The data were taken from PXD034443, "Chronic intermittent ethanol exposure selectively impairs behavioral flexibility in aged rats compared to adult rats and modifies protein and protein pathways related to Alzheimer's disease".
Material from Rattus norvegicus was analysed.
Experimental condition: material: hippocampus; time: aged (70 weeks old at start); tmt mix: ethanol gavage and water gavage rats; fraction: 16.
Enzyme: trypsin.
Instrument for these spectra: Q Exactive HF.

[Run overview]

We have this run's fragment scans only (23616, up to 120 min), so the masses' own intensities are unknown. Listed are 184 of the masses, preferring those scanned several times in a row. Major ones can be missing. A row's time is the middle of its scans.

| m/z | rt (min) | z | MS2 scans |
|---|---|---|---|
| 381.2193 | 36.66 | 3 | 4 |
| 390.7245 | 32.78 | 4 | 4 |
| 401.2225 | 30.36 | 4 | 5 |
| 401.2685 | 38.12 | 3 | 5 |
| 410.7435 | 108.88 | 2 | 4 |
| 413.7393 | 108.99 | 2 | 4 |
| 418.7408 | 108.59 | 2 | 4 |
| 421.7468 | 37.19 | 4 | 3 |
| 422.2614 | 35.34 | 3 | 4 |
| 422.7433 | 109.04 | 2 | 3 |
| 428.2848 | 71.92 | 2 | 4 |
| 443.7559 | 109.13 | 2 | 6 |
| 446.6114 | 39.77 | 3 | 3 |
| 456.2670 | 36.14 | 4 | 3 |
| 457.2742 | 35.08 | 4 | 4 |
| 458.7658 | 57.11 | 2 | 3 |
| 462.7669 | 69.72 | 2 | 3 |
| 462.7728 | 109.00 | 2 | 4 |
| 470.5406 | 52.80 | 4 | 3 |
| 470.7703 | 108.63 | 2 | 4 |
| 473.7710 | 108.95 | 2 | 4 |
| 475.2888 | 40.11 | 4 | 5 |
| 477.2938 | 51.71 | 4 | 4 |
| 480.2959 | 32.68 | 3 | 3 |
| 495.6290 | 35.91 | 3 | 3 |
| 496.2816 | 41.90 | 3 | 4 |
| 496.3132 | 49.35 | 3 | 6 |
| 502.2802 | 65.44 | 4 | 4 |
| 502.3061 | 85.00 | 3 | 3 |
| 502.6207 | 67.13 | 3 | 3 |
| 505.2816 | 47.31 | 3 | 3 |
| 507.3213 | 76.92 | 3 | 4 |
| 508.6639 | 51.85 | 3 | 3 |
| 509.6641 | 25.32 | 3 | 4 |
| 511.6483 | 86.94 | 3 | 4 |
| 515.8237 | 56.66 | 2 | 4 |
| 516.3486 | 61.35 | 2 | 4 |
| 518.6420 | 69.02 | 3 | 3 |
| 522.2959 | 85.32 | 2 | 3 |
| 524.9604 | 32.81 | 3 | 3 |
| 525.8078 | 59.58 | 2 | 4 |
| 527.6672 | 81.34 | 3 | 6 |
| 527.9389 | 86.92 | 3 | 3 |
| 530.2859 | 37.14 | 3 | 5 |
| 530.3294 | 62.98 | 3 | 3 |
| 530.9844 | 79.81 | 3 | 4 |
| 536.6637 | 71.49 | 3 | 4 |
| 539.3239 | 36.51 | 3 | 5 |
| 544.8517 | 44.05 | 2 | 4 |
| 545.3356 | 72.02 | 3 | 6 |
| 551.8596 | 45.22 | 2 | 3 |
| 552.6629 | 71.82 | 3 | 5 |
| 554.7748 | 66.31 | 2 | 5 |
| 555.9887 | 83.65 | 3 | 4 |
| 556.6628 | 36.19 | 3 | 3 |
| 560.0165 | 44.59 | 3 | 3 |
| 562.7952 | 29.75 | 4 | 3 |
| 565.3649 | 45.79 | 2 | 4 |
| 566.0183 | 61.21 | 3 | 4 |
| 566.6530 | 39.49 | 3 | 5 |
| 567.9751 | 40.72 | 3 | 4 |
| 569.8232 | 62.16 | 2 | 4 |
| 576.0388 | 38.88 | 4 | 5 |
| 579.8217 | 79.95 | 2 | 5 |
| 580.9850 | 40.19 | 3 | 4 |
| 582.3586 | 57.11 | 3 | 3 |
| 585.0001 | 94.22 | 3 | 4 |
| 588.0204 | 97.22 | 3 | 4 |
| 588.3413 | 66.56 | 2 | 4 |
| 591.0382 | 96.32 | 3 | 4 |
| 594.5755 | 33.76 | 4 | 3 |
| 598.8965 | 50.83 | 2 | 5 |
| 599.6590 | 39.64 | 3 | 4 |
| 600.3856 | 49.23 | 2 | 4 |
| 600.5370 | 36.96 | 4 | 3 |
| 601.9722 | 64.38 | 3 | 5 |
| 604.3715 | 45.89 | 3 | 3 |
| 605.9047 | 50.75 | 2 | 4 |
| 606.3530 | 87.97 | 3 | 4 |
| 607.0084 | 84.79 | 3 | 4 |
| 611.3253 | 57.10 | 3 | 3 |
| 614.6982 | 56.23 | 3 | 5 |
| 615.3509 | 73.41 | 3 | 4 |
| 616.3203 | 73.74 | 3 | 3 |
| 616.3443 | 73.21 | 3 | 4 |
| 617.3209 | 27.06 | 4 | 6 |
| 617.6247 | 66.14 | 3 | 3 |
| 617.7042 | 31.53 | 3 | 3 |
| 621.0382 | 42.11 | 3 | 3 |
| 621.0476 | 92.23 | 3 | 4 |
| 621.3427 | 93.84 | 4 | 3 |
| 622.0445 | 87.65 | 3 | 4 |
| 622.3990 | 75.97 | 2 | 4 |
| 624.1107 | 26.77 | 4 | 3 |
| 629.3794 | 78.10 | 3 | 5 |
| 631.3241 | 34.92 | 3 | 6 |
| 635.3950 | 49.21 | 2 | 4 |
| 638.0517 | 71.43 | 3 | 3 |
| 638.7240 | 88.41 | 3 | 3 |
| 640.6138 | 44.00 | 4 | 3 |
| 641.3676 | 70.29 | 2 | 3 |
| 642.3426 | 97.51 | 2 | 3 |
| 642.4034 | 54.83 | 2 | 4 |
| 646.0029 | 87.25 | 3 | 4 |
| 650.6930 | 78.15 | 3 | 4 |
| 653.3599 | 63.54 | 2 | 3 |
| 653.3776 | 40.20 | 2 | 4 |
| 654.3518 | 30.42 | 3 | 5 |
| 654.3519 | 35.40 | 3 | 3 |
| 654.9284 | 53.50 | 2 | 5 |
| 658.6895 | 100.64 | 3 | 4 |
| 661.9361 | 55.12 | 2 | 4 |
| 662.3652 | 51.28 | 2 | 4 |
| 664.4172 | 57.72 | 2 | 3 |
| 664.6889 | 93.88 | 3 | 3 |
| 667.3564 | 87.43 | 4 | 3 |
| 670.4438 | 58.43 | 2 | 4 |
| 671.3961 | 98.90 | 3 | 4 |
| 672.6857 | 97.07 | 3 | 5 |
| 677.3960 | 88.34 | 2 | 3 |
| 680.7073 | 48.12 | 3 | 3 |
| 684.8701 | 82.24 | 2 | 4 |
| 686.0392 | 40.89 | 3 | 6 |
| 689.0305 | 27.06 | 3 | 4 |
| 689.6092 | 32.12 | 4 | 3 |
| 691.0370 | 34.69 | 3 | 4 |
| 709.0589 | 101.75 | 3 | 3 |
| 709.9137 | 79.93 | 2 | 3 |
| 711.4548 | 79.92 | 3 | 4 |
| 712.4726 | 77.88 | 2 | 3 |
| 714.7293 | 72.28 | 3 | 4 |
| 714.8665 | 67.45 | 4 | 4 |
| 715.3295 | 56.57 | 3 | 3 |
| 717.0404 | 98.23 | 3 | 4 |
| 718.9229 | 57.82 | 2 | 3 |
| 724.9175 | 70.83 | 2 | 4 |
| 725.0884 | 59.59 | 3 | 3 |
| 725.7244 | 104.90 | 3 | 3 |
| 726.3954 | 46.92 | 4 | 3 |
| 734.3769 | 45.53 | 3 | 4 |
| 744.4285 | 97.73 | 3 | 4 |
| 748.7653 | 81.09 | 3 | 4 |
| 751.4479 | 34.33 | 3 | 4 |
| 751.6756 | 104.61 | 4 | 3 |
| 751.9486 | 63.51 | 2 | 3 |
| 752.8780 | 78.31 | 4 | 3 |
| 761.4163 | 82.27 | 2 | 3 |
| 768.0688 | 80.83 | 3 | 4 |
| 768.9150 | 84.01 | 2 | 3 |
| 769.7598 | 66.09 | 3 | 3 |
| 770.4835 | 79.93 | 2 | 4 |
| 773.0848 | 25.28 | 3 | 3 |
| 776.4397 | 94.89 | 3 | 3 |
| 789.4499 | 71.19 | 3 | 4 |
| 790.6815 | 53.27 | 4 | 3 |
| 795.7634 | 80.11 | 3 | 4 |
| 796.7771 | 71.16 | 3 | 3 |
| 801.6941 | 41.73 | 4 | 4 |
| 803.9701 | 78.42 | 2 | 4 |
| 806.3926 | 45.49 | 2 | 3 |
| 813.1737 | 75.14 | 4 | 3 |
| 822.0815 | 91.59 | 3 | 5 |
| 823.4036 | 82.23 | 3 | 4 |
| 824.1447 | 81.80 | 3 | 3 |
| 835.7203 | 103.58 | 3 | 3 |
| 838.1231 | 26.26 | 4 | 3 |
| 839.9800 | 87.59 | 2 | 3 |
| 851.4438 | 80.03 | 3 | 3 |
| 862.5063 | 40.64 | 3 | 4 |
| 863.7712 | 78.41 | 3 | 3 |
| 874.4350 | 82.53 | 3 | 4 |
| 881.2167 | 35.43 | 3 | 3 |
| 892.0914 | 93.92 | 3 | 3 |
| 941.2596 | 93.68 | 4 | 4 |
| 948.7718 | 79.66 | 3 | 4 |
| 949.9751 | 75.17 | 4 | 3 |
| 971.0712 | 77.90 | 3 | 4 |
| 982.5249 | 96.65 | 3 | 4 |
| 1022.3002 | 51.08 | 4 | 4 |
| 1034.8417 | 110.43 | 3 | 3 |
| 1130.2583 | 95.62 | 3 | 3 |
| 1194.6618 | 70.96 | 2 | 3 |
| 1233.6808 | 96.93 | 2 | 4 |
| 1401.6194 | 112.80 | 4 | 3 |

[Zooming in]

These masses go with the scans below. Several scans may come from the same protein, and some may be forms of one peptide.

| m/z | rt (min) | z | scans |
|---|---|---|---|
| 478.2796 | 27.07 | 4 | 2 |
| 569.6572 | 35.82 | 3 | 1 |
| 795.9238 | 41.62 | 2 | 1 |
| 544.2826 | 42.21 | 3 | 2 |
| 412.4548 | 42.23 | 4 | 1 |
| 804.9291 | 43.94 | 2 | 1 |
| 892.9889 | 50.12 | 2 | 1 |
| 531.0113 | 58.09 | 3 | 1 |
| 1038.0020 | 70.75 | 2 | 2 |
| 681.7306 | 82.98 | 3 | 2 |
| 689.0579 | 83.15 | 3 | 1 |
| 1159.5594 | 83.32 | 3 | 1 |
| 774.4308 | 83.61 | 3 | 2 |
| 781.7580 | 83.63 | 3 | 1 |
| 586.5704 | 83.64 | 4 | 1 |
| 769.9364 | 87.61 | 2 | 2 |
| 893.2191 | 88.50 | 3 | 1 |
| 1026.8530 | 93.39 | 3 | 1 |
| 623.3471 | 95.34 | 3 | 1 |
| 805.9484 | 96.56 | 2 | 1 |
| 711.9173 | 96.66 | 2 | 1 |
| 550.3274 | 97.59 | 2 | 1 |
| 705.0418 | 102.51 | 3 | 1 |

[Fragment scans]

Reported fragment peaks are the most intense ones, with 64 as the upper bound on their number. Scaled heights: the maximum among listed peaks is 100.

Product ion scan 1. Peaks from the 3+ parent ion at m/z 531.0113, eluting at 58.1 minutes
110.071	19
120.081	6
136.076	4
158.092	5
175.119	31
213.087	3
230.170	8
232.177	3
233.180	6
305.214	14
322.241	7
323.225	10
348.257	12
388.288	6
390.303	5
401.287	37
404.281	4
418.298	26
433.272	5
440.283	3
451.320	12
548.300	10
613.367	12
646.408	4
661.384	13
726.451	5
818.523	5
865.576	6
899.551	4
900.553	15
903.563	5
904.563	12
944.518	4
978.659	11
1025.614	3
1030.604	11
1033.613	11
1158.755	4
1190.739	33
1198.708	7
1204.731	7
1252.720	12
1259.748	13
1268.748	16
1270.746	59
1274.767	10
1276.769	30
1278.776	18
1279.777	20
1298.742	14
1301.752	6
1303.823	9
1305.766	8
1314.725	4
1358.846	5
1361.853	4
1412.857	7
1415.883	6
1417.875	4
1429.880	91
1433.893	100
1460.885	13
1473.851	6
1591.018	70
ID: [TMTpro]-QK[TMTpro]LPDLLR [99%]
Source protein: CCR4-NOT transcription complex, subunit 1 (Cnot1, G3V7M0)
Peak annotations: y1-NH3 = 158.09, y1 = 175.12, tag ion = 305.21, y3 = 401.29, b1 = 433.27, y5 = 613.37, y6 = 726.45, b2 = 865.58, b3 = 978.66, y7 = 1158.76, b5 = 1190.74, b6 = 1303.82, parent = 1591.02

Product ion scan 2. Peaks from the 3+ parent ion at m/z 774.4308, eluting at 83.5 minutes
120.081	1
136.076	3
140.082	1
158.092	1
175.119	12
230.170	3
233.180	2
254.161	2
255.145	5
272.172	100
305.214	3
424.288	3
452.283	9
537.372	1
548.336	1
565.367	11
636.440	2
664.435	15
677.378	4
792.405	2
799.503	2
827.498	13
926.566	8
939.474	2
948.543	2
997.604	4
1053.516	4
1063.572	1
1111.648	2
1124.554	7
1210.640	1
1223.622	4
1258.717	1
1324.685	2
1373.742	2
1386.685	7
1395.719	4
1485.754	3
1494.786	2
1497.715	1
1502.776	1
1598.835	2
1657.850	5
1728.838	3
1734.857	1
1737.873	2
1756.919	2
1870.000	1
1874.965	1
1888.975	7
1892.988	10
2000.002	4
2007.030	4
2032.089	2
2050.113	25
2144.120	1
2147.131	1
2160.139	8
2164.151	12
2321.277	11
ID: [TMTpro]-FLVYVANFDEK[TMTpro]DPR [99%]
Source protein: Rab GDP dissociation inhibitor beta (Gdi2, P50399)
Peak annotations: Imm-F = 120.08, Imm-Y = 136.08, y1-NH3 = 158.09, y1 = 175.12, y2-H2O = 254.16, y2-NH3 = 255.15, y2 = 272.17, tag ion = 305.21, a1 = 424.29, b1 = 452.28, a2 = 537.37, internal-K[TMTpro]D = 548.34, b2 = 565.37, a3 = 636.44, b3 = 664.44, internal-DEK[TMTpro] = 677.38, internal-DEK[TMTpro]D = 792.41, a4 = 799.50, b4 = 827.50, b5 = 926.57, y5 = 948.54, b6 = 997.60, y6 = 1063.57, b7 = 1111.65, y7 = 1210.64, b8 = 1258.72, y8 = 1324.69, b9 = 1373.74, y9 = 1395.72, b10-NH3 = 1485.75, y10 = 1494.79, b10 = 1502.78, y11 = 1657.85, y12 = 1756.92, y13 = 1870.00, b12-H2O = 2032.09, b12 = 2050.11, parent = 2321.28

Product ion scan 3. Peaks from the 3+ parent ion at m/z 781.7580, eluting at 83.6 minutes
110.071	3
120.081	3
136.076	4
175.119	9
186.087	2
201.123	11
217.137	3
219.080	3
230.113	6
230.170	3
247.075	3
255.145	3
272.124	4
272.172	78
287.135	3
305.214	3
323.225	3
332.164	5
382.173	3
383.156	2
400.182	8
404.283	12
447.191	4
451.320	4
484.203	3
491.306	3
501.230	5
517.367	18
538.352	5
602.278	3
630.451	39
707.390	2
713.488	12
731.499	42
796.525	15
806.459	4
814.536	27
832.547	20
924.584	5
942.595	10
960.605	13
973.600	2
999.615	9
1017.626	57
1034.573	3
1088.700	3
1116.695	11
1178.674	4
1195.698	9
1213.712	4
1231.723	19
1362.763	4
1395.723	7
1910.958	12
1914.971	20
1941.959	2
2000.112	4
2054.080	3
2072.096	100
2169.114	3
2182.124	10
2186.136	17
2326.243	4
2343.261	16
ID: unknown

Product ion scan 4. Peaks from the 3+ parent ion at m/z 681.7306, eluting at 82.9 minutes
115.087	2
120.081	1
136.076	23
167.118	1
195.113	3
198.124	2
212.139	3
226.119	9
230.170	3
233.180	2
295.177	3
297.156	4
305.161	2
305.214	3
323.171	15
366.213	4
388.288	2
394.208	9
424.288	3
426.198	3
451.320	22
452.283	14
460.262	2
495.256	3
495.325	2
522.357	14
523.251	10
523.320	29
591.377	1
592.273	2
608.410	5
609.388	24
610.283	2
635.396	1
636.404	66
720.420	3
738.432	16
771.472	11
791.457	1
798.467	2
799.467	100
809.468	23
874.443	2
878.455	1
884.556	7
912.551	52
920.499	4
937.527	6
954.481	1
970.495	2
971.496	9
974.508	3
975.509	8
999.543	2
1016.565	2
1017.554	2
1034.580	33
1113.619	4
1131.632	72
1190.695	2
ID: [TMTpro]-FAIYLPPQAESAK[TMTpro] [99%]
Source protein: S-formylglutathione hydrolase (Esd, B0BNE5)
Peak annotations: Imm-F = 120.08, Imm-Y = 136.08, internal-PP-CO = 167.12, internal-PP = 195.11, internal-PQ-CO = 198.12, internal-PQ = 226.12, internal-PQA = 297.16, tag ion = 305.21, internal-PPQ = 323.17, internal-PPQA = 394.21, a1 = 424.29, internal-PQAE = 426.20, y1 = 451.32, b1 = 452.28, y6-H2O++ = 460.26, a2 = 495.33, y2 = 522.36, internal-PPQAE = 523.25, b2 = 523.32, y3-H2O = 591.38, a3 = 608.41, y3 = 609.39, internal-PPQAES = 610.28, b3 = 636.40, y4-H2O = 720.42, y4 = 738.43, a4 = 771.47, y5-H2O = 791.46, b4 = 799.47, y5 = 809.47, a5 = 884.56, b5 = 912.55, y6-NH3 = 920.50, y6 = 937.53, y7-H2O = 1016.57, y7-NH3 = 1017.55, y7 = 1034.58, y8-H2O = 1113.62, y8 = 1131.63

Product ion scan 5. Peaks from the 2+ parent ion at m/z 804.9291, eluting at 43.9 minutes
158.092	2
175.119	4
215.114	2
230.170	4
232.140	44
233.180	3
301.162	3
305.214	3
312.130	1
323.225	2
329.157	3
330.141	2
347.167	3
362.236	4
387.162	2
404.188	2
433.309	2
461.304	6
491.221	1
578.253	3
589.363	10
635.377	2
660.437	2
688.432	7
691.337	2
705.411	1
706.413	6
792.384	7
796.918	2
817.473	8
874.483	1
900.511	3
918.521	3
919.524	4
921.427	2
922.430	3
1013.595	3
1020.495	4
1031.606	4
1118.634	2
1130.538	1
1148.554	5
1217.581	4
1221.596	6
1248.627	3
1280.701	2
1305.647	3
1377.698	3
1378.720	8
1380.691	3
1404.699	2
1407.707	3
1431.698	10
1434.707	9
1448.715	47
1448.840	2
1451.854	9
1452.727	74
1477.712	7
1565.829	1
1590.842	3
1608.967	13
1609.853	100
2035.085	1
ID: [TMTpro]-GVQVETISSGDGR [99%]
Source protein: Peptidyl-prolyl cis-trans isomerase FKBP1A (Fkbp1a, Q62658)
Peak annotations: y1-NH3 = 158.09, y1 = 175.12, y2-NH3 = 215.11, y2 = 232.14, tag ion = 305.21, y3-H2O = 329.16, y3-NH3 = 330.14, y3 = 347.17, b1 = 362.24, y4-NH3 = 387.16, y4 = 404.19, a2 = 433.31, b2 = 461.30, y5 = 491.22, y6 = 578.25, b3 = 589.36, a4 = 660.44, b4 = 688.43, y7 = 691.34, y8 = 792.38, b5 = 817.47, b6-H2O = 900.51, b6 = 918.52, y9 = 921.43, b7-H2O = 1013.60, y10 = 1020.50, b7 = 1031.61, b8 = 1118.63, y11-H2O = 1130.54, y11 = 1148.55

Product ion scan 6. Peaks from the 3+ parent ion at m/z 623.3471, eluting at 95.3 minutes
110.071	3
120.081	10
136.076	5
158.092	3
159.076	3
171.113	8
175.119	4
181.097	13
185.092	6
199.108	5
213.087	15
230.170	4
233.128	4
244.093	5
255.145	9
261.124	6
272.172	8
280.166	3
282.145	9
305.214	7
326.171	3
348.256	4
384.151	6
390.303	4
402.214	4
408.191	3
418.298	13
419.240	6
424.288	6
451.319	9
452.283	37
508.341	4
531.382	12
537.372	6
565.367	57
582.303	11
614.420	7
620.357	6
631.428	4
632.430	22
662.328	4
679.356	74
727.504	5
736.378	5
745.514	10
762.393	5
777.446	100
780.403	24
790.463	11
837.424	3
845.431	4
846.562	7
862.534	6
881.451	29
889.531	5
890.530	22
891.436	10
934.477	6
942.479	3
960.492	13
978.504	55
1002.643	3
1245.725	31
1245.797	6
ID: [TMTpro]-FLPDLPTTPYFPR [99%]
Source protein: Aspartate beta-hydroxylase domain-containing protein 2 (Asphd2, Q5HZW3)
Peak annotations: Imm-F = 120.08, Imm-Y = 136.08, y1-NH3 = 158.09, internal-PT-CO = 171.11, y1 = 175.12, internal-PT-H2O = 181.10, internal-PD-CO = 185.09, internal-PT = 199.11, internal-PD = 213.09, internal-PY-CO = 233.13, y2-NH3 = 255.15, internal-PY = 261.12, y2 = 272.17, tag ion = 305.21, internal-LPD = 326.17, y3-NH3 = 402.21, internal-PYF = 408.19, y3 = 419.24, a1 = 424.29, b1 = 452.28, a2 = 537.37, b2 = 565.37, y4 = 582.30, y5-NH3 = 662.33, y5 = 679.36, y6-H2O = 762.39, b4 = 777.45, y6 = 780.40, a5 = 862.53, y7 = 881.45, b5 = 890.53, y8-H2O = 960.49, y8 = 978.50

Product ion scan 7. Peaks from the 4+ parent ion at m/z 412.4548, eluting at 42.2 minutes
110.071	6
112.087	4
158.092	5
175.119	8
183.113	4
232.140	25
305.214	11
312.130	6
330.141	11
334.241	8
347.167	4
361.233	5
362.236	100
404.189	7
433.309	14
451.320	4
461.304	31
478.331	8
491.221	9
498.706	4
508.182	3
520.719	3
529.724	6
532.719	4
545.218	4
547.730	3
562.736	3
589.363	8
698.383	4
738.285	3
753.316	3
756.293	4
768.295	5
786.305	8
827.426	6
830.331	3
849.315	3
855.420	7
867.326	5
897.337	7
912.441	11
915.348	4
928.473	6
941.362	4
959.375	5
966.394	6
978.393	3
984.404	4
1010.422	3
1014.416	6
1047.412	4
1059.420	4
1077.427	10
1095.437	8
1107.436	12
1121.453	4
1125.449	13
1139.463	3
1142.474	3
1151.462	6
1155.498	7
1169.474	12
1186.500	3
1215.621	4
Against scan 5, the neutral mass is about 37.95 Da heavier. The peaks in common include scan 5's b1, b2, b3, y1, y2, y3, y4 and y5. Moved by the same mass: scan 5's b5 to 855.42, y9 to 959.38, y11 to 1186.50.
ID: [TMTpro]-GVQVETISSGDGR plus a calcium ion in place of two protons (+37.947 Da), site not determined [90%]
Source protein: Peptidyl-prolyl cis-trans isomerase FKBP1A (Fkbp1a, Q62658)
Peak annotations: Imm-R-NH3 = 112.09, y1-NH3 = 158.09, y1 = 175.12, y2 = 232.14, tag ion = 305.21, y3-NH3 = 330.14, a1 = 334.24, y3 = 347.17, b1 = 362.24, y4 = 404.19, a2 = 433.31, b2 = 461.30, y5 = 491.22, y10-H2O++ = 520.72, y10++ = 529.72, b3 = 589.36, a5 = 827.43, b5 = 855.42, y9-H2O = 941.36, y9 = 959.38, y11-NH3 = 1169.47, y11 = 1186.50

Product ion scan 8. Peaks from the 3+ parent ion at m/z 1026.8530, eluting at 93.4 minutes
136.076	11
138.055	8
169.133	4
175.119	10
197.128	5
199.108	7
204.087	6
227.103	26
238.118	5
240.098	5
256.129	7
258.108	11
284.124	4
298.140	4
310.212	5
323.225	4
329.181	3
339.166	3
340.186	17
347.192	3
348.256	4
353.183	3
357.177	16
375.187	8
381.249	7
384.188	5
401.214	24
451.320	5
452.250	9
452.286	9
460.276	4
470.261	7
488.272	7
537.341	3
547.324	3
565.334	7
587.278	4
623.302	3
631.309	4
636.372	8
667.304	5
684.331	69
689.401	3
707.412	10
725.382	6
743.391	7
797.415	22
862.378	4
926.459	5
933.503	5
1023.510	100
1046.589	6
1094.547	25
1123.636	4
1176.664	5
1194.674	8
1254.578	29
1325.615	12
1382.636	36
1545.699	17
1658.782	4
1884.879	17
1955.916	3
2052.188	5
ID: TSSVLPSAPVLAAPELYGAC[Carbamidomethyl]APELPGEPER [99%]
Source protein: RB1-inducible coiled-coil protein 1 (Rb1cc1, D3ZHK4)
Peak annotations: Imm-Y = 136.08, internal-PV-CO = 169.13, y1 = 175.12, internal-PV = 197.13, internal-PE-CO = 199.11, internal-PE = 227.10, internal-PSA-H2O = 238.12, internal-PSA = 256.13, b3-H2O = 258.11, internal-PGE = 284.12, internal-APE = 298.14, internal-VLP = 310.21, internal-PEL = 340.19, a4 = 347.19, internal-PSAP = 353.18, b4-H2O = 357.18, b4 = 375.19, internal-APVL = 381.25, y3-NH3 = 384.19, y3 = 401.21, internal-PSAPV = 452.25, internal-PVLAA = 452.29, a5 = 460.28, b5-H2O = 470.26, b5 = 488.27, internal-PSAPVL = 565.33, y5 = 587.28, internal-PELPGE = 623.30, internal-PELYGA = 631.31, y6-NH3 = 667.30, y6 = 684.33, b8-H2O = 725.38, b8 = 743.39, y7 = 797.42, y8 = 926.46, y9 = 1023.51, y10 = 1094.55, b12 = 1123.64, b13-H2O = 1176.66, b13 = 1194.67, y11 = 1254.58, y12 = 1325.62, y13 = 1382.64, y14 = 1545.70, y15 = 1658.78, y17 = 1884.88, y18 = 1955.92

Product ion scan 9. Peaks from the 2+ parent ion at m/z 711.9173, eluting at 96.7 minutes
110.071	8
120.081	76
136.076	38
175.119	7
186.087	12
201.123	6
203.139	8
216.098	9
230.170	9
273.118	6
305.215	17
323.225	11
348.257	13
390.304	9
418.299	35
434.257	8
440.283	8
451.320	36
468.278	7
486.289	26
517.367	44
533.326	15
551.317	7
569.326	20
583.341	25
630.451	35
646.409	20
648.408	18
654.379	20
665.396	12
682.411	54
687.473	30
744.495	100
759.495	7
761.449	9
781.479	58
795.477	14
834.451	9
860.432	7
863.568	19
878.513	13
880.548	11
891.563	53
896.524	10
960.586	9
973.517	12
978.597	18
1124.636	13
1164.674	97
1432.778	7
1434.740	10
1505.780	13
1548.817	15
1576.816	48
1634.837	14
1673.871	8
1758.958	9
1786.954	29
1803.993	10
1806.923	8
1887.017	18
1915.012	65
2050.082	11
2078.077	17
ID: [TMTpro]-IVLGGFSQGGAL [99%]
Source protein: Acyl-protein thioesterase 2 (Lypla2, Q9QYL8)
Peak annotations: Imm-F = 120.08, internal-GGA = 186.09, y2 = 203.14, internal-SQG = 273.12, tag ion = 305.22, a1 = 390.30, b1 = 418.30, b2 = 517.37, b3 = 630.45, b4 = 687.47, b5 = 744.50, a6 = 863.57, b6 = 891.56, b7-H2O = 960.59, b7 = 978.60

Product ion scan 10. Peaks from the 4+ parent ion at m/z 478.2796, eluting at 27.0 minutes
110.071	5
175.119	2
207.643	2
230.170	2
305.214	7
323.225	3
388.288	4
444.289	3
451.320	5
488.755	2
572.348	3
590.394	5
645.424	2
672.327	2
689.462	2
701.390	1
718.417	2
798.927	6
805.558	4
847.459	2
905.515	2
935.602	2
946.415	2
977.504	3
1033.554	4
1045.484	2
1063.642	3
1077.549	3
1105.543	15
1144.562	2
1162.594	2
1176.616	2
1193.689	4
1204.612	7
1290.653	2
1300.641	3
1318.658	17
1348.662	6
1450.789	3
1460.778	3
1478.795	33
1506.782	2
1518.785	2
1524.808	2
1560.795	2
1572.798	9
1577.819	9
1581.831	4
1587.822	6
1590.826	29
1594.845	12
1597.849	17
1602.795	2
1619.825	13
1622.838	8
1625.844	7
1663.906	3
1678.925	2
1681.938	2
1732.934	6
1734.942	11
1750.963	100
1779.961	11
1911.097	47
ID: [TMTpro]-RQEEEEVVRK[TMTpro] [90%]
Source protein: YTH domain-containing family protein (Ythdf1, F7F2Q6)
Peak annotations: tag ion = 305.21, y1 = 451.32, b5++ = 488.76, b2-NH3 = 572.35, y2-NH3 = 590.39, y3-NH3 = 689.46, b3-NH3 = 701.39, b3 = 718.42, y4 = 805.56, b4 = 847.46, y6 = 1063.64, a6 = 1077.55, b6 = 1105.54, a7 = 1176.62, b7 = 1204.61

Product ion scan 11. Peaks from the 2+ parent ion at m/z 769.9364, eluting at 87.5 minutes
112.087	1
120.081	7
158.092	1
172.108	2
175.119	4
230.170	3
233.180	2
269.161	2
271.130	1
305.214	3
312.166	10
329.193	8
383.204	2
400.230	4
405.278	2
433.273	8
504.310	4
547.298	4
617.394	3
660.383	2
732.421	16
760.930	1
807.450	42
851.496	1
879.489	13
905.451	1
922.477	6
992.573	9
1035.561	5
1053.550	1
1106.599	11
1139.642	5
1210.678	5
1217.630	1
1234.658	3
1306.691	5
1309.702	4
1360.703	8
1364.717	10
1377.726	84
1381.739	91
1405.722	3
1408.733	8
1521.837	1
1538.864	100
ID: [TMTpro]-QALDFIFAPGR [99%]
Source protein: Aspartate beta-hydroxylase domain-containing protein 2 (Asphd2, Q5HZW3)
Peak annotations: Imm-R-NH3 = 112.09, Imm-F = 120.08, y1-NH3 = 158.09, y1 = 175.12, tag ion = 305.21, y3-NH3 = 312.17, y3 = 329.19, y4-NH3 = 383.20, y4 = 400.23, a1 = 405.28, b1 = 433.27, b2 = 504.31, y5 = 547.30, b3 = 617.39, y6 = 660.38, b4 = 732.42, parent-H2O++ = 760.93, y7 = 807.45, a5 = 851.50, b5 = 879.49, y8-NH3 = 905.45, y8 = 922.48, b6 = 992.57, y9 = 1035.56, y10 = 1106.60, b7 = 1139.64, b8 = 1210.68, parent = 1538.86

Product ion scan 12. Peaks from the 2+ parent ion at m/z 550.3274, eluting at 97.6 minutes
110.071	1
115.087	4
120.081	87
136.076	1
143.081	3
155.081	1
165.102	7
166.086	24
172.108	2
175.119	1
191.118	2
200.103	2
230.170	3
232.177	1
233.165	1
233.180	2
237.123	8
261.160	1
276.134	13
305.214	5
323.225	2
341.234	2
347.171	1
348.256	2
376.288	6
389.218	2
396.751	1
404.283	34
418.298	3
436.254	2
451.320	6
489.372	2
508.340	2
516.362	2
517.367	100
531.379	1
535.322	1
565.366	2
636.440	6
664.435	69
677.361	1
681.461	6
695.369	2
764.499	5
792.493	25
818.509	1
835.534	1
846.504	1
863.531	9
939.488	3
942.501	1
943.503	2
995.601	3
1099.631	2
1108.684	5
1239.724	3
ID: [TMTpro]-VIFQAAF [98%]
Source protein: protein-serine/threonine phosphatase (Ssh2, A0ABK0L091)
Peak annotations: internal-AA-CO = 115.09, Imm-F = 120.08, internal-AA = 143.08, y1 = 166.09, internal-QA-CO = 172.11, internal-QA = 200.10, internal-IF-CO = 233.17, y2 = 237.12, internal-IF = 261.16, internal-FQ = 276.13, tag ion = 305.21, internal-FQA = 347.17, a1 = 376.29, internal-IFQ = 389.22, b1 = 404.28, a2 = 489.37, b2 = 517.37, a3 = 636.44, b3 = 664.44, a4 = 764.50, b4 = 792.49, a5 = 835.53, b5-NH3 = 846.50, b5 = 863.53

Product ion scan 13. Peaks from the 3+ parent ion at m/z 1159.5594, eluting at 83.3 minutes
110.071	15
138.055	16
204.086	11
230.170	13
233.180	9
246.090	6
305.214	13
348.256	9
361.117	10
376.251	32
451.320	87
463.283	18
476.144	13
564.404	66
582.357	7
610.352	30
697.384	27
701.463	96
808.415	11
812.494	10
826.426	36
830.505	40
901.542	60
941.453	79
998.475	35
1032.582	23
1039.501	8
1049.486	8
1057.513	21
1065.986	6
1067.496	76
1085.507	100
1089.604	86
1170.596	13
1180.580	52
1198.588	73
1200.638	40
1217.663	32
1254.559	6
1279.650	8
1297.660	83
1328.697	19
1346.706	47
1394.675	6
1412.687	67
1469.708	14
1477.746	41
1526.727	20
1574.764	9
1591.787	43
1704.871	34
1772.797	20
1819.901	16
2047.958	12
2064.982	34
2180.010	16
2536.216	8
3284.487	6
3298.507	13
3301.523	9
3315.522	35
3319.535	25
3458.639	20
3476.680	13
ID: [TMTpro]-ASFSEDGSLVDGGMDLNMEQGMAEHLK[TMTpro] [99%]
Source protein: Transmembrane protein 208 (Tmem208, D4A266)
Peak annotations: Imm-H = 110.07, internal-NM = 246.09, tag ion = 305.21, a1 = 348.26, internal-DGGM = 361.12, b1 = 376.25, y1 = 451.32, b2 = 463.28, y2 = 564.40, a3 = 582.36, b3 = 610.35, b4 = 697.38, y3 = 701.46, b5-H2O = 808.42, y4-H2O = 812.49, b5 = 826.43, y4 = 830.51, y5 = 901.54, b6 = 941.45, b7 = 998.48, y6 = 1032.58, a8 = 1057.51, b8-H2O = 1067.50, b8 = 1085.51, y7 = 1089.60, a9 = 1170.60, b9-H2O = 1180.58, b9 = 1198.59, y8-NH3 = 1200.64, y8 = 1217.66, b10-H2O = 1279.65, b10 = 1297.66, y9-H2O = 1328.70, y9 = 1346.71, b11-H2O = 1394.68, b11 = 1412.69, b12 = 1469.71, y10 = 1477.75, b13 = 1526.73, y11-NH3 = 1574.76, y11 = 1591.79, y12 = 1704.87, b15 = 1772.80, y13 = 1819.90, y16-NH3 = 2047.96, y16 = 2064.98, y17 = 2180.01, y21 = 2536.22, parent = 3476.68

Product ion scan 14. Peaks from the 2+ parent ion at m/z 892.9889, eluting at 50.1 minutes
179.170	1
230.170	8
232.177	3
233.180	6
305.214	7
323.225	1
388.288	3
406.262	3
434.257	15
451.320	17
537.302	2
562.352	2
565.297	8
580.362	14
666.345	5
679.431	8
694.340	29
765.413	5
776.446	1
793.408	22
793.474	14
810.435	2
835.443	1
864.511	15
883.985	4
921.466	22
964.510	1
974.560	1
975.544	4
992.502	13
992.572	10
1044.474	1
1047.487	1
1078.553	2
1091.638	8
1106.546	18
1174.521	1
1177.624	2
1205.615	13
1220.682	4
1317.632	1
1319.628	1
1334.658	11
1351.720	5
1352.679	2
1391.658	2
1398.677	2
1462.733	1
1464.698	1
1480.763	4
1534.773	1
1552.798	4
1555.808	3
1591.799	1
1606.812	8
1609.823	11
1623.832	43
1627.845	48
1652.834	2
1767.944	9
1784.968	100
ID: [TMTpro]-EMEVQANVEK[TMTpro] [99%]
Source protein: Plexin-A1 (Plxna1, A0A8I6AGW9)
Peak annotations: tag ion = 305.21, a1 = 406.26, b1 = 434.26, y1 = 451.32, a2 = 537.30, y2-H2O = 562.35, b2 = 565.30, y2 = 580.36, a3 = 666.35, y3 = 679.43, b3 = 694.34, a4 = 765.41, y4-NH3 = 776.45, b4 = 793.41, y4 = 793.47, y5 = 864.51, parent-H2O++ = 883.99, b5 = 921.47, a6 = 964.51, y6-H2O = 974.56, y6-NH3 = 975.54, b6 = 992.50, y6 = 992.57, a7 = 1078.55, y7 = 1091.64, b7 = 1106.55, a8 = 1177.62, b8 = 1205.62, y8 = 1220.68, b9-NH3 = 1317.63, b9 = 1334.66, y9 = 1351.72, parent = 1784.97

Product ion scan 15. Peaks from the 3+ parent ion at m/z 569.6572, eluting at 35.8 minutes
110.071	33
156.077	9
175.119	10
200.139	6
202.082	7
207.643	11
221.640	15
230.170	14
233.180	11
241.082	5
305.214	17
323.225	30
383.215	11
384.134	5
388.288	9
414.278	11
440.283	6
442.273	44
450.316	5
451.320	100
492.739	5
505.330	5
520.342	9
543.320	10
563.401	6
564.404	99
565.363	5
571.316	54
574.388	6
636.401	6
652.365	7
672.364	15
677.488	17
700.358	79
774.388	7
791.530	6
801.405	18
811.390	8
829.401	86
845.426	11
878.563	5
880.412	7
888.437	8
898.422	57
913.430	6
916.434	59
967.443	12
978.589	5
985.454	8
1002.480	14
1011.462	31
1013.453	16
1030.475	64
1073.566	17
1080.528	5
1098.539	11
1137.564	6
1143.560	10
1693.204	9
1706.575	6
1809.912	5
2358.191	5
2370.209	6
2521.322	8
ID: [TMTpro]-HEEESNILK[TMTpro] [99%]
Source protein: RB1-inducible coiled-coil protein 1 (Rb1cc1, D3ZHK4)
Peak annotations: Imm-H = 110.07, internal-SN = 202.08, b1++ = 221.64, tag ion = 305.21, a1 = 414.28, b1 = 442.27, y1 = 451.32, a2 = 543.32, y2 = 564.40, b2 = 571.32, a3 = 672.36, y3 = 677.49, b3 = 700.36, y4 = 791.53, a4 = 801.41, b4-H2O = 811.39, b4 = 829.40, y5 = 878.56, a5 = 888.44, b5-H2O = 898.42, b5 = 916.43, a6 = 1002.48, b6-NH3 = 1013.45, b6 = 1030.48, b7 = 1143.56

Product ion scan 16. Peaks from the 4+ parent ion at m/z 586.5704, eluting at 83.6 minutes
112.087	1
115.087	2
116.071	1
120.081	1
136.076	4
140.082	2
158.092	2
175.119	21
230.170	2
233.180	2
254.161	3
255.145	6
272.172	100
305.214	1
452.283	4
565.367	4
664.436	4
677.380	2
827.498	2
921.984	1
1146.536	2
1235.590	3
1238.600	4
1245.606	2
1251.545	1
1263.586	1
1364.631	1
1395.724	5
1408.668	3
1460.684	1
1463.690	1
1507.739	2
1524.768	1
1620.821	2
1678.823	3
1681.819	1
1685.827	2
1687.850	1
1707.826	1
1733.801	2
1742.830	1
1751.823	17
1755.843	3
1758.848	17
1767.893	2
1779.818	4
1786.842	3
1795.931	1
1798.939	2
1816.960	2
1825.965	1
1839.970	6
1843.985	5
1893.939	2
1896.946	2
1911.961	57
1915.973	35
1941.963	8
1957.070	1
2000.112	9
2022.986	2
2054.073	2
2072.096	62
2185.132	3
Compared with scan 2, this peptide measures about 21.98 Da heavier. Recurring here: scan 2's b1, b2, b3, b4, y1 and y2. Shifted by that mass: scan 2's b9 to 1395.72, b10 to 1524.77, b12 to 2072.10.
ID: [TMTpro]-FLVYVANFDEK[TMTpro]DPR + a sodium ion in place of a proton (+21.982 Da) (site open) [90%]
Source protein: Rab GDP dissociation inhibitor beta (Gdi2, P50399)
Peak annotations: Imm-R-NH3 = 112.09, Imm-F = 120.08, Imm-Y = 136.08, y1-NH3 = 158.09, y1 = 175.12, y2-H2O = 254.16, y2-NH3 = 255.15, y2 = 272.17, tag ion = 305.21, b1 = 452.28, b2 = 565.37, b3 = 664.44, internal-EK[TMTpro]D = 677.38, b4 = 827.50, b9 = 1395.72, b10-NH3 = 1507.74, b10 = 1524.77, b11 = 1957.07, b12-H2O = 2054.07, b12 = 2072.10

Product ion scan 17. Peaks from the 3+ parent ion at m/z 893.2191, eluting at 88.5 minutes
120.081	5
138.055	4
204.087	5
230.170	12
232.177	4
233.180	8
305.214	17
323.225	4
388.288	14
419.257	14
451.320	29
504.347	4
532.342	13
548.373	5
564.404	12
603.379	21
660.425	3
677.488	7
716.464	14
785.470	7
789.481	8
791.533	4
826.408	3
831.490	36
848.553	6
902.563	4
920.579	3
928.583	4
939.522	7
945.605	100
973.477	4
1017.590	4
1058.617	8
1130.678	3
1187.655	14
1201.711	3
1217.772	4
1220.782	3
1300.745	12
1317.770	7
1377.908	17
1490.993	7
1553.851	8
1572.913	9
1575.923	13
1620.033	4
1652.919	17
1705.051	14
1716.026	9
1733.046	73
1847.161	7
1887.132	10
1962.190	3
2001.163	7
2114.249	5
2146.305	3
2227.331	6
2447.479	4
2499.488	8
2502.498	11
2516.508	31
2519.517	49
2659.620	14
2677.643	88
ID: [TMTpro]-NLALDINELK[TMTpro]PGNLLK[TMTpro] [99%]
Source protein: CCR4-NOT transcription complex, subunit 1 (Cnot1, G3V7M0)
Peak annotations: tag ion = 305.21, b1 = 419.26, y1 = 451.32, a2 = 504.35, b2 = 532.34, y2 = 564.40, b3 = 603.38, y3 = 677.49, b4 = 716.46, internal-NELK[TMTpro] = 789.48, y4 = 791.53, b5 = 831.49, y5 = 848.55, y6-NH3 = 928.58, y6 = 945.61, b7 = 1058.62, b8 = 1187.66, b9 = 1300.75, y7 = 1377.91, y8 = 1490.99, y9 = 1620.03, a10 = 1705.05, b10-NH3 = 1716.03, b10 = 1733.05, y11 = 1847.16, b12 = 1887.13, y12 = 1962.19, b13 = 2001.16, b14 = 2114.25, y14 = 2146.31, b15 = 2227.33, parent = 2677.64

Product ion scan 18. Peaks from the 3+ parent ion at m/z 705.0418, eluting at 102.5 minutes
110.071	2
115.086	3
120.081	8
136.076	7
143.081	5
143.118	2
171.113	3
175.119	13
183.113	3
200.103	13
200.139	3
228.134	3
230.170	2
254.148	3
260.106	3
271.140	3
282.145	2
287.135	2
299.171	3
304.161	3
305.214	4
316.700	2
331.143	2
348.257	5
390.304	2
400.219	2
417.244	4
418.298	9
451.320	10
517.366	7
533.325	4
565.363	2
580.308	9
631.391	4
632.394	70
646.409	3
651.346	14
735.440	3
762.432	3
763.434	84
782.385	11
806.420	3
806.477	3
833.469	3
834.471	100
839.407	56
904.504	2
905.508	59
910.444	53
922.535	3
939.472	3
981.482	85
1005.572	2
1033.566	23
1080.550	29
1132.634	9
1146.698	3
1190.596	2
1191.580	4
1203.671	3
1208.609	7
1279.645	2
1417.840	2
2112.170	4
ID: [TMTpro]-LVDMAAQVAAGMAYIER [99%]
Source protein: Tyrosine-protein kinase Fyn (Fyn, Q62844)
Peak annotations: internal-AA-CO = 115.09, Imm-Y = 136.08, internal-AA = 143.08, internal-VA-CO = 143.12, internal-VA = 171.11, y1 = 175.12, internal-AQ = 200.10, internal-QV-CO = 200.14, internal-QV = 228.13, internal-AGM = 260.11, internal-AAQ = 271.14, y4-NH3++ = 282.15, y2-NH3 = 287.14, internal-AQV = 299.17, y2 = 304.16, tag ion = 305.21, internal-AAGM = 331.14, a1 = 390.30, y3-NH3 = 400.22, y3 = 417.24, b1 = 418.30, b2 = 517.37, y4 = 580.31, b3 = 632.39, y5 = 651.35, a4 = 735.44, b4 = 763.43, y6 = 782.39, a5 = 806.48, b5 = 834.47, y7 = 839.41, b6 = 905.51, y8 = 910.44, y9 = 981.48, a7 = 1005.57, b7 = 1033.57, y10 = 1080.55, b8 = 1132.63, y11-H2O = 1190.60, y11-NH3 = 1191.58, b9 = 1203.67, y11 = 1208.61, y12 = 1279.65

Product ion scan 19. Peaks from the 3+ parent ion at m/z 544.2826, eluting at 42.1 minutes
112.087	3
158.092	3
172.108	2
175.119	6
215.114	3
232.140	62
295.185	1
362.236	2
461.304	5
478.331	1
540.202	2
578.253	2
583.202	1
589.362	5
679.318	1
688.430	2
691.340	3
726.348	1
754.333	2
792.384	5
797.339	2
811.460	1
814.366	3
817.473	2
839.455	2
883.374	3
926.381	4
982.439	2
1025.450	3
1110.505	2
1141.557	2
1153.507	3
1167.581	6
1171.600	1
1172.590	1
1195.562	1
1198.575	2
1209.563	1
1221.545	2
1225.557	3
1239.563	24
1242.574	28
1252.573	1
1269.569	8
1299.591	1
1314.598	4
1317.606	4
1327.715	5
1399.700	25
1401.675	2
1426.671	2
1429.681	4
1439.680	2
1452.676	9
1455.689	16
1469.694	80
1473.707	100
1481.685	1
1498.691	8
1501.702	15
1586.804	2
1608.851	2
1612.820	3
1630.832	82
Compared with scan 5, the neutral mass is about 21.98 Da heavier. Recurring here: scan 5's b2, b3, b4, y1, y2, y6, y7 and y8. Moved by the same mass: that scan's b5 to 839.46.
ID: [TMTpro]-GVQVETISSGDGR with a sodium ion in place of a proton (+21.982 Da); the site is not settled [90%]
Source protein: Peptidyl-prolyl cis-trans isomerase FKBP1A (Fkbp1a, Q62658)
Peak annotations: Imm-R-NH3 = 112.09, y1-NH3 = 158.09, y1 = 175.12, y2-NH3 = 215.11, y2 = 232.14, b1 = 362.24, b2 = 461.30, y6 = 578.25, b3 = 589.36, b4 = 688.43, y7 = 691.34, y8 = 792.38, a5 = 811.46, b5 = 839.46, y9-NH3 = 926.38, y10-NH3 = 1025.45, y11-NH3 = 1153.51, y12-NH3 = 1252.57, b11 = 1399.70, parent = 1630.83

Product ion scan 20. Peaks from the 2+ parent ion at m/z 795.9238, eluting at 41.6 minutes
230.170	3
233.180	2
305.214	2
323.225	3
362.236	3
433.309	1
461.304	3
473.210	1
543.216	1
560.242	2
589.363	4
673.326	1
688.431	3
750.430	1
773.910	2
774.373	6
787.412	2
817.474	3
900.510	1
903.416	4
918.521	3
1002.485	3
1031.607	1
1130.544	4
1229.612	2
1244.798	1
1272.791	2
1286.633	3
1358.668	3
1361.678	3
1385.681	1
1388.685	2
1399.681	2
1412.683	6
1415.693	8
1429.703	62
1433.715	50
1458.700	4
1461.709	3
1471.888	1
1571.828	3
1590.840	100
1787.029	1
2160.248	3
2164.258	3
Relative to scan 5, this peptide measures about 18.01 Da lighter. Shared peaks include that scan's b1, b2, b3, b4, b5, b6 and b7. Shifted by that mass: scan 5's y5 to 473.21, y6 to 560.24, y7 to 673.33, y8 to 774.37, y9 to 903.42.
ID: [TMTpro]-GVQVETISS[Dehydrated]GDGR [55%] / [TMTpro]-GVQVETISSGD[Dehydrated]GR [25%] / [TMTpro]-GVQVETIS[Dehydrated]SGDGR [10%]
Source protein: Peptidyl-prolyl cis-trans isomerase FKBP1A (Fkbp1a, Q62658)
Peak annotations under the best match: tag ion = 305.21, b1 = 362.24, a2 = 433.31, b2 = 461.30, y5 = 473.21, y6-NH3 = 543.22, y6 = 560.24, b3 = 589.36, y7 = 673.33, b4 = 688.43, y8 = 774.37, parent-NH3++ = 787.41, b5 = 817.47, b6-H2O = 900.51, y9 = 903.42, b6 = 918.52, y10 = 1002.49, b7 = 1031.61, y11 = 1130.54, y12 = 1229.61, parent = 1590.84

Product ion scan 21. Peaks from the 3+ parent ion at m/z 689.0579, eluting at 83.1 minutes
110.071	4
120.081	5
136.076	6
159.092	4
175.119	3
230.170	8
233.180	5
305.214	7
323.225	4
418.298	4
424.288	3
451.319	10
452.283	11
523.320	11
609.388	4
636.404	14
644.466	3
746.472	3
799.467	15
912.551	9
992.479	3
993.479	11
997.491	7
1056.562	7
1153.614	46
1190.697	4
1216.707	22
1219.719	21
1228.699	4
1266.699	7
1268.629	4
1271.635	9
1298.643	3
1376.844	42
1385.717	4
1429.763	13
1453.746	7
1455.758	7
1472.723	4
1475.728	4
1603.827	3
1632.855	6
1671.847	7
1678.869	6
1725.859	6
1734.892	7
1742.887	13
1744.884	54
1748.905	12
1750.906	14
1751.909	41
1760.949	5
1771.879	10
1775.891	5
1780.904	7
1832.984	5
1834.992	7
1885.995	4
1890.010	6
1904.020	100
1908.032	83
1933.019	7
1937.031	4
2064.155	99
Compared with scan 4, the neutral mass is about 21.98 Da heavier. Recurring here: that scan's b1, b2, b3, b4, b5, y1 and y3. Moved by the same mass: scan 4's y7 to 1056.56, y8 to 1153.61.
ID: [TMTpro]-FAIYLPPQAESAK[TMTpro] with a sodium ion in place of a proton (+21.982 Da); the site is not settled [90%]
Source protein: S-formylglutathione hydrolase (Esd, B0BNE5)
Peak annotations: Imm-F = 120.08, Imm-Y = 136.08, tag ion = 305.21, a1 = 424.29, y1 = 451.32, b1 = 452.28, b2 = 523.32, y3 = 609.39, b3 = 636.40, b4 = 799.47, b5 = 912.55, y7 = 1056.56, y8 = 1153.61, b8-H2O = 1216.71, y9 = 1266.70, y10 = 1429.76

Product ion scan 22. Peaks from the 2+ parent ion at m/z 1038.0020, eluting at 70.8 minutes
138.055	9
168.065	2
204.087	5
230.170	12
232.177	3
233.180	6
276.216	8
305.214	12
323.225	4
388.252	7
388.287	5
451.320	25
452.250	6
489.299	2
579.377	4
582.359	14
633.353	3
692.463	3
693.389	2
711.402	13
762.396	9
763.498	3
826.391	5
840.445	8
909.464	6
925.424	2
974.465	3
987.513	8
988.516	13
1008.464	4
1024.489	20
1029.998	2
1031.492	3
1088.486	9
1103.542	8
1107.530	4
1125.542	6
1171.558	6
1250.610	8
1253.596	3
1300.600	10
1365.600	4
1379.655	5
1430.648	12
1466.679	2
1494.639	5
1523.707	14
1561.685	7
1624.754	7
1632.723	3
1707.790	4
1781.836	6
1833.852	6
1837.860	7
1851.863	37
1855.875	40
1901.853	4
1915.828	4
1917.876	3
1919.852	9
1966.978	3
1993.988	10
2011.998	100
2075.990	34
ID: [TMTpro]-M[Oxidation]TGSEFDFEEMK[TMTpro] [90%]
Source protein: Rab GDP dissociation inhibitor beta (Gdi2, P50399)
Peak annotations: tag ion = 305.21, y1 = 451.32, b1 = 452.25, b2-CH4SO = 489.30, y2 = 582.36, b4-CH4SO = 633.35, y3-H2O = 693.39, y3 = 711.40, b5-CH4SO = 762.40, b5 = 826.39, y4 = 840.45, b6-CH4SO = 909.46, y5 = 987.51, b7-CH4SO = 1024.49, b7 = 1088.49, b8-CH4SO = 1171.56, b9-CH4SO = 1300.60

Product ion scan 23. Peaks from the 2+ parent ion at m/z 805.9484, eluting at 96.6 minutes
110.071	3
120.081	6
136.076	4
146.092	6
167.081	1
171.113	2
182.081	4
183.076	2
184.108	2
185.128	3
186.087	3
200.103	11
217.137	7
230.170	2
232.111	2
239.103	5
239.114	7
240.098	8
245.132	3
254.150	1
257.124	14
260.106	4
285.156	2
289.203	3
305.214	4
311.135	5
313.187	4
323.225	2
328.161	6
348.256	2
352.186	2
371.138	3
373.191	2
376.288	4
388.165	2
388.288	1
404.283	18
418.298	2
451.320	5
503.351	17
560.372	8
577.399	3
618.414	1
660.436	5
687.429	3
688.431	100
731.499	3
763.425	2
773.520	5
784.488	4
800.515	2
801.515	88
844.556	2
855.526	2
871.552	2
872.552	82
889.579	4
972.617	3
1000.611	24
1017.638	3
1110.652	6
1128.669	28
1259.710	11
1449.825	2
ID: [TMTpro]-VVGQLAQQMIGY [99%]
Source protein: Succinate--CoA ligase [GDP-forming] subunit beta, mitochondrial (Suclg2, A0A8I6AHY6)
Peak annotations: Imm-Y = 136.08, internal-IG = 171.11, y1 = 182.08, internal-LA = 185.13, internal-GQ = 186.09, internal-AQ = 200.10, internal-MI-CO = 217.14, internal-QM-CO = 232.11, y2 = 239.10, internal-MI = 245.13, internal-QQ = 257.12, internal-QM = 260.11, internal-VGQ = 285.16, tag ion = 305.21, internal-QLA = 313.19, internal-AQQ = 328.16, y3 = 352.19, internal-QMI = 373.19, a1 = 376.29, internal-QQM = 388.17, b1 = 404.28, b2 = 503.35, b3 = 560.37, a4 = 660.44, b4 = 688.43, a5 = 773.52, b5-NH3 = 784.49, b5 = 801.52, a6 = 844.56, b6-NH3 = 855.53, b6 = 872.55, a7 = 972.62, b7 = 1000.61, b8-H2O = 1110.65, b8 = 1128.67, b9 = 1259.71

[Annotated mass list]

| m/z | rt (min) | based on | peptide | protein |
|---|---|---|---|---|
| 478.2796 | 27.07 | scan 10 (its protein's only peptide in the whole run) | [TMTpro]-RQEEEEVVRK[TMTpro] | Ythdf1 (rests on one peptide) |
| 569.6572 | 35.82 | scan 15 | [TMTpro]-HEEESNILK[TMTpro] | Rb1cc1 |
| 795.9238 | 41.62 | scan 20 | [TMTpro]-GVQVETISS[Dehydrated]GDGR (site uncertain) | Fkbp1a |
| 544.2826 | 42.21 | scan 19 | [TMTpro]-GVQVETISSGDGR + a sodium ion in place of a proton (+21.982 Da) (site open) | Fkbp1a |
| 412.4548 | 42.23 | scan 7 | [TMTpro]-GVQVETISSGDGR with a calcium ion in place of two protons (+37.947 Da); the site is not settled | Fkbp1a |
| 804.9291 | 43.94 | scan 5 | [TMTpro]-GVQVETISSGDGR | Fkbp1a |
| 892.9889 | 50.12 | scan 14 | [TMTpro]-EMEVQANVEK[TMTpro] | Plxna1 |
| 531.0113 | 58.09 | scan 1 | [TMTpro]-QK[TMTpro]LPDLLR | Cnot1 |
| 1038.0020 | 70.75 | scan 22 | [TMTpro]-M[Oxidation]TGSEFDFEEMK[TMTpro] | Gdi2 |
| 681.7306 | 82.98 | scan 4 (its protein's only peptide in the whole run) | [TMTpro]-FAIYLPPQAESAK[TMTpro] | Esd (rests on one peptide) |
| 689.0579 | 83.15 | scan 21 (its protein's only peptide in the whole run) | [TMTpro]-FAIYLPPQAESAK[TMTpro] plus a sodium ion in place of a proton (+21.982 Da), site not determined | Esd (rests on one peptide) |
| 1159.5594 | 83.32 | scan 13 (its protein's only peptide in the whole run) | [TMTpro]-ASFSEDGSLVDGGMDLNMEQGMAEHLK[TMTpro] | Tmem208 (rests on one peptide) |
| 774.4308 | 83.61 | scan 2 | [TMTpro]-FLVYVANFDEK[TMTpro]DPR | Gdi2 |
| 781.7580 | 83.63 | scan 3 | unknown | - |
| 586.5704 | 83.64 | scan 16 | [TMTpro]-FLVYVANFDEK[TMTpro]DPR, carrying a sodium ion in place of a proton (+21.982 Da) at an undetermined site | Gdi2 |
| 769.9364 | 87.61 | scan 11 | [TMTpro]-QALDFIFAPGR | Asphd2 |
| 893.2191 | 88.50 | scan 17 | [TMTpro]-NLALDINELK[TMTpro]PGNLLK[TMTpro] | Cnot1 |
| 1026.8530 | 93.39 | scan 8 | TSSVLPSAPVLAAPELYGAC[Carbamidomethyl]APELPGEPER | Rb1cc1 |
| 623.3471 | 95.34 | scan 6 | [TMTpro]-FLPDLPTTPYFPR | Asphd2 |
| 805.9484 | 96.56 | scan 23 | [TMTpro]-VVGQLAQQMIGY | Suclg2 |
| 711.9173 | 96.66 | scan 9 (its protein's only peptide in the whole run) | [TMTpro]-IVLGGFSQGGAL | Lypla2 (rests on one peptide) |
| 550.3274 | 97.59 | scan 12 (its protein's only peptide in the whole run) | [TMTpro]-VIFQAAF | Ssh2 (rests on one peptide) |
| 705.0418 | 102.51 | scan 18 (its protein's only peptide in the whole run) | [TMTpro]-LVDMAAQVAAGMAYIER | Fyn (rests on one peptide) |

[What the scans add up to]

- Scans 1 and 17: 2 peptides of CCR4-NOT transcription complex, subunit 1 (Cnot1, G3V7M0). These scans cover residues 151-158 and 1289-1304 of its 2376 residues.
- Scans 2, 16 and 22: 2 peptides of Rab GDP dissociation inhibitor beta (Gdi2, P50399). These scans cover residues 143-156 and 424-435 of its 445 residues.
- Scans 6 and 11: 2 peptides of Aspartate beta-hydroxylase domain-containing protein 2 (Asphd2, Q5HZW3). These scans cover residues 143-155 and 333-343 of its 343 residues.
- Scans 8 and 15: 2 peptides of RB1-inducible coiled-coil protein 1 (Rb1cc1, D3ZHK4). These scans cover residues 1140-1148 and 1390-1419 of its 1588 residues.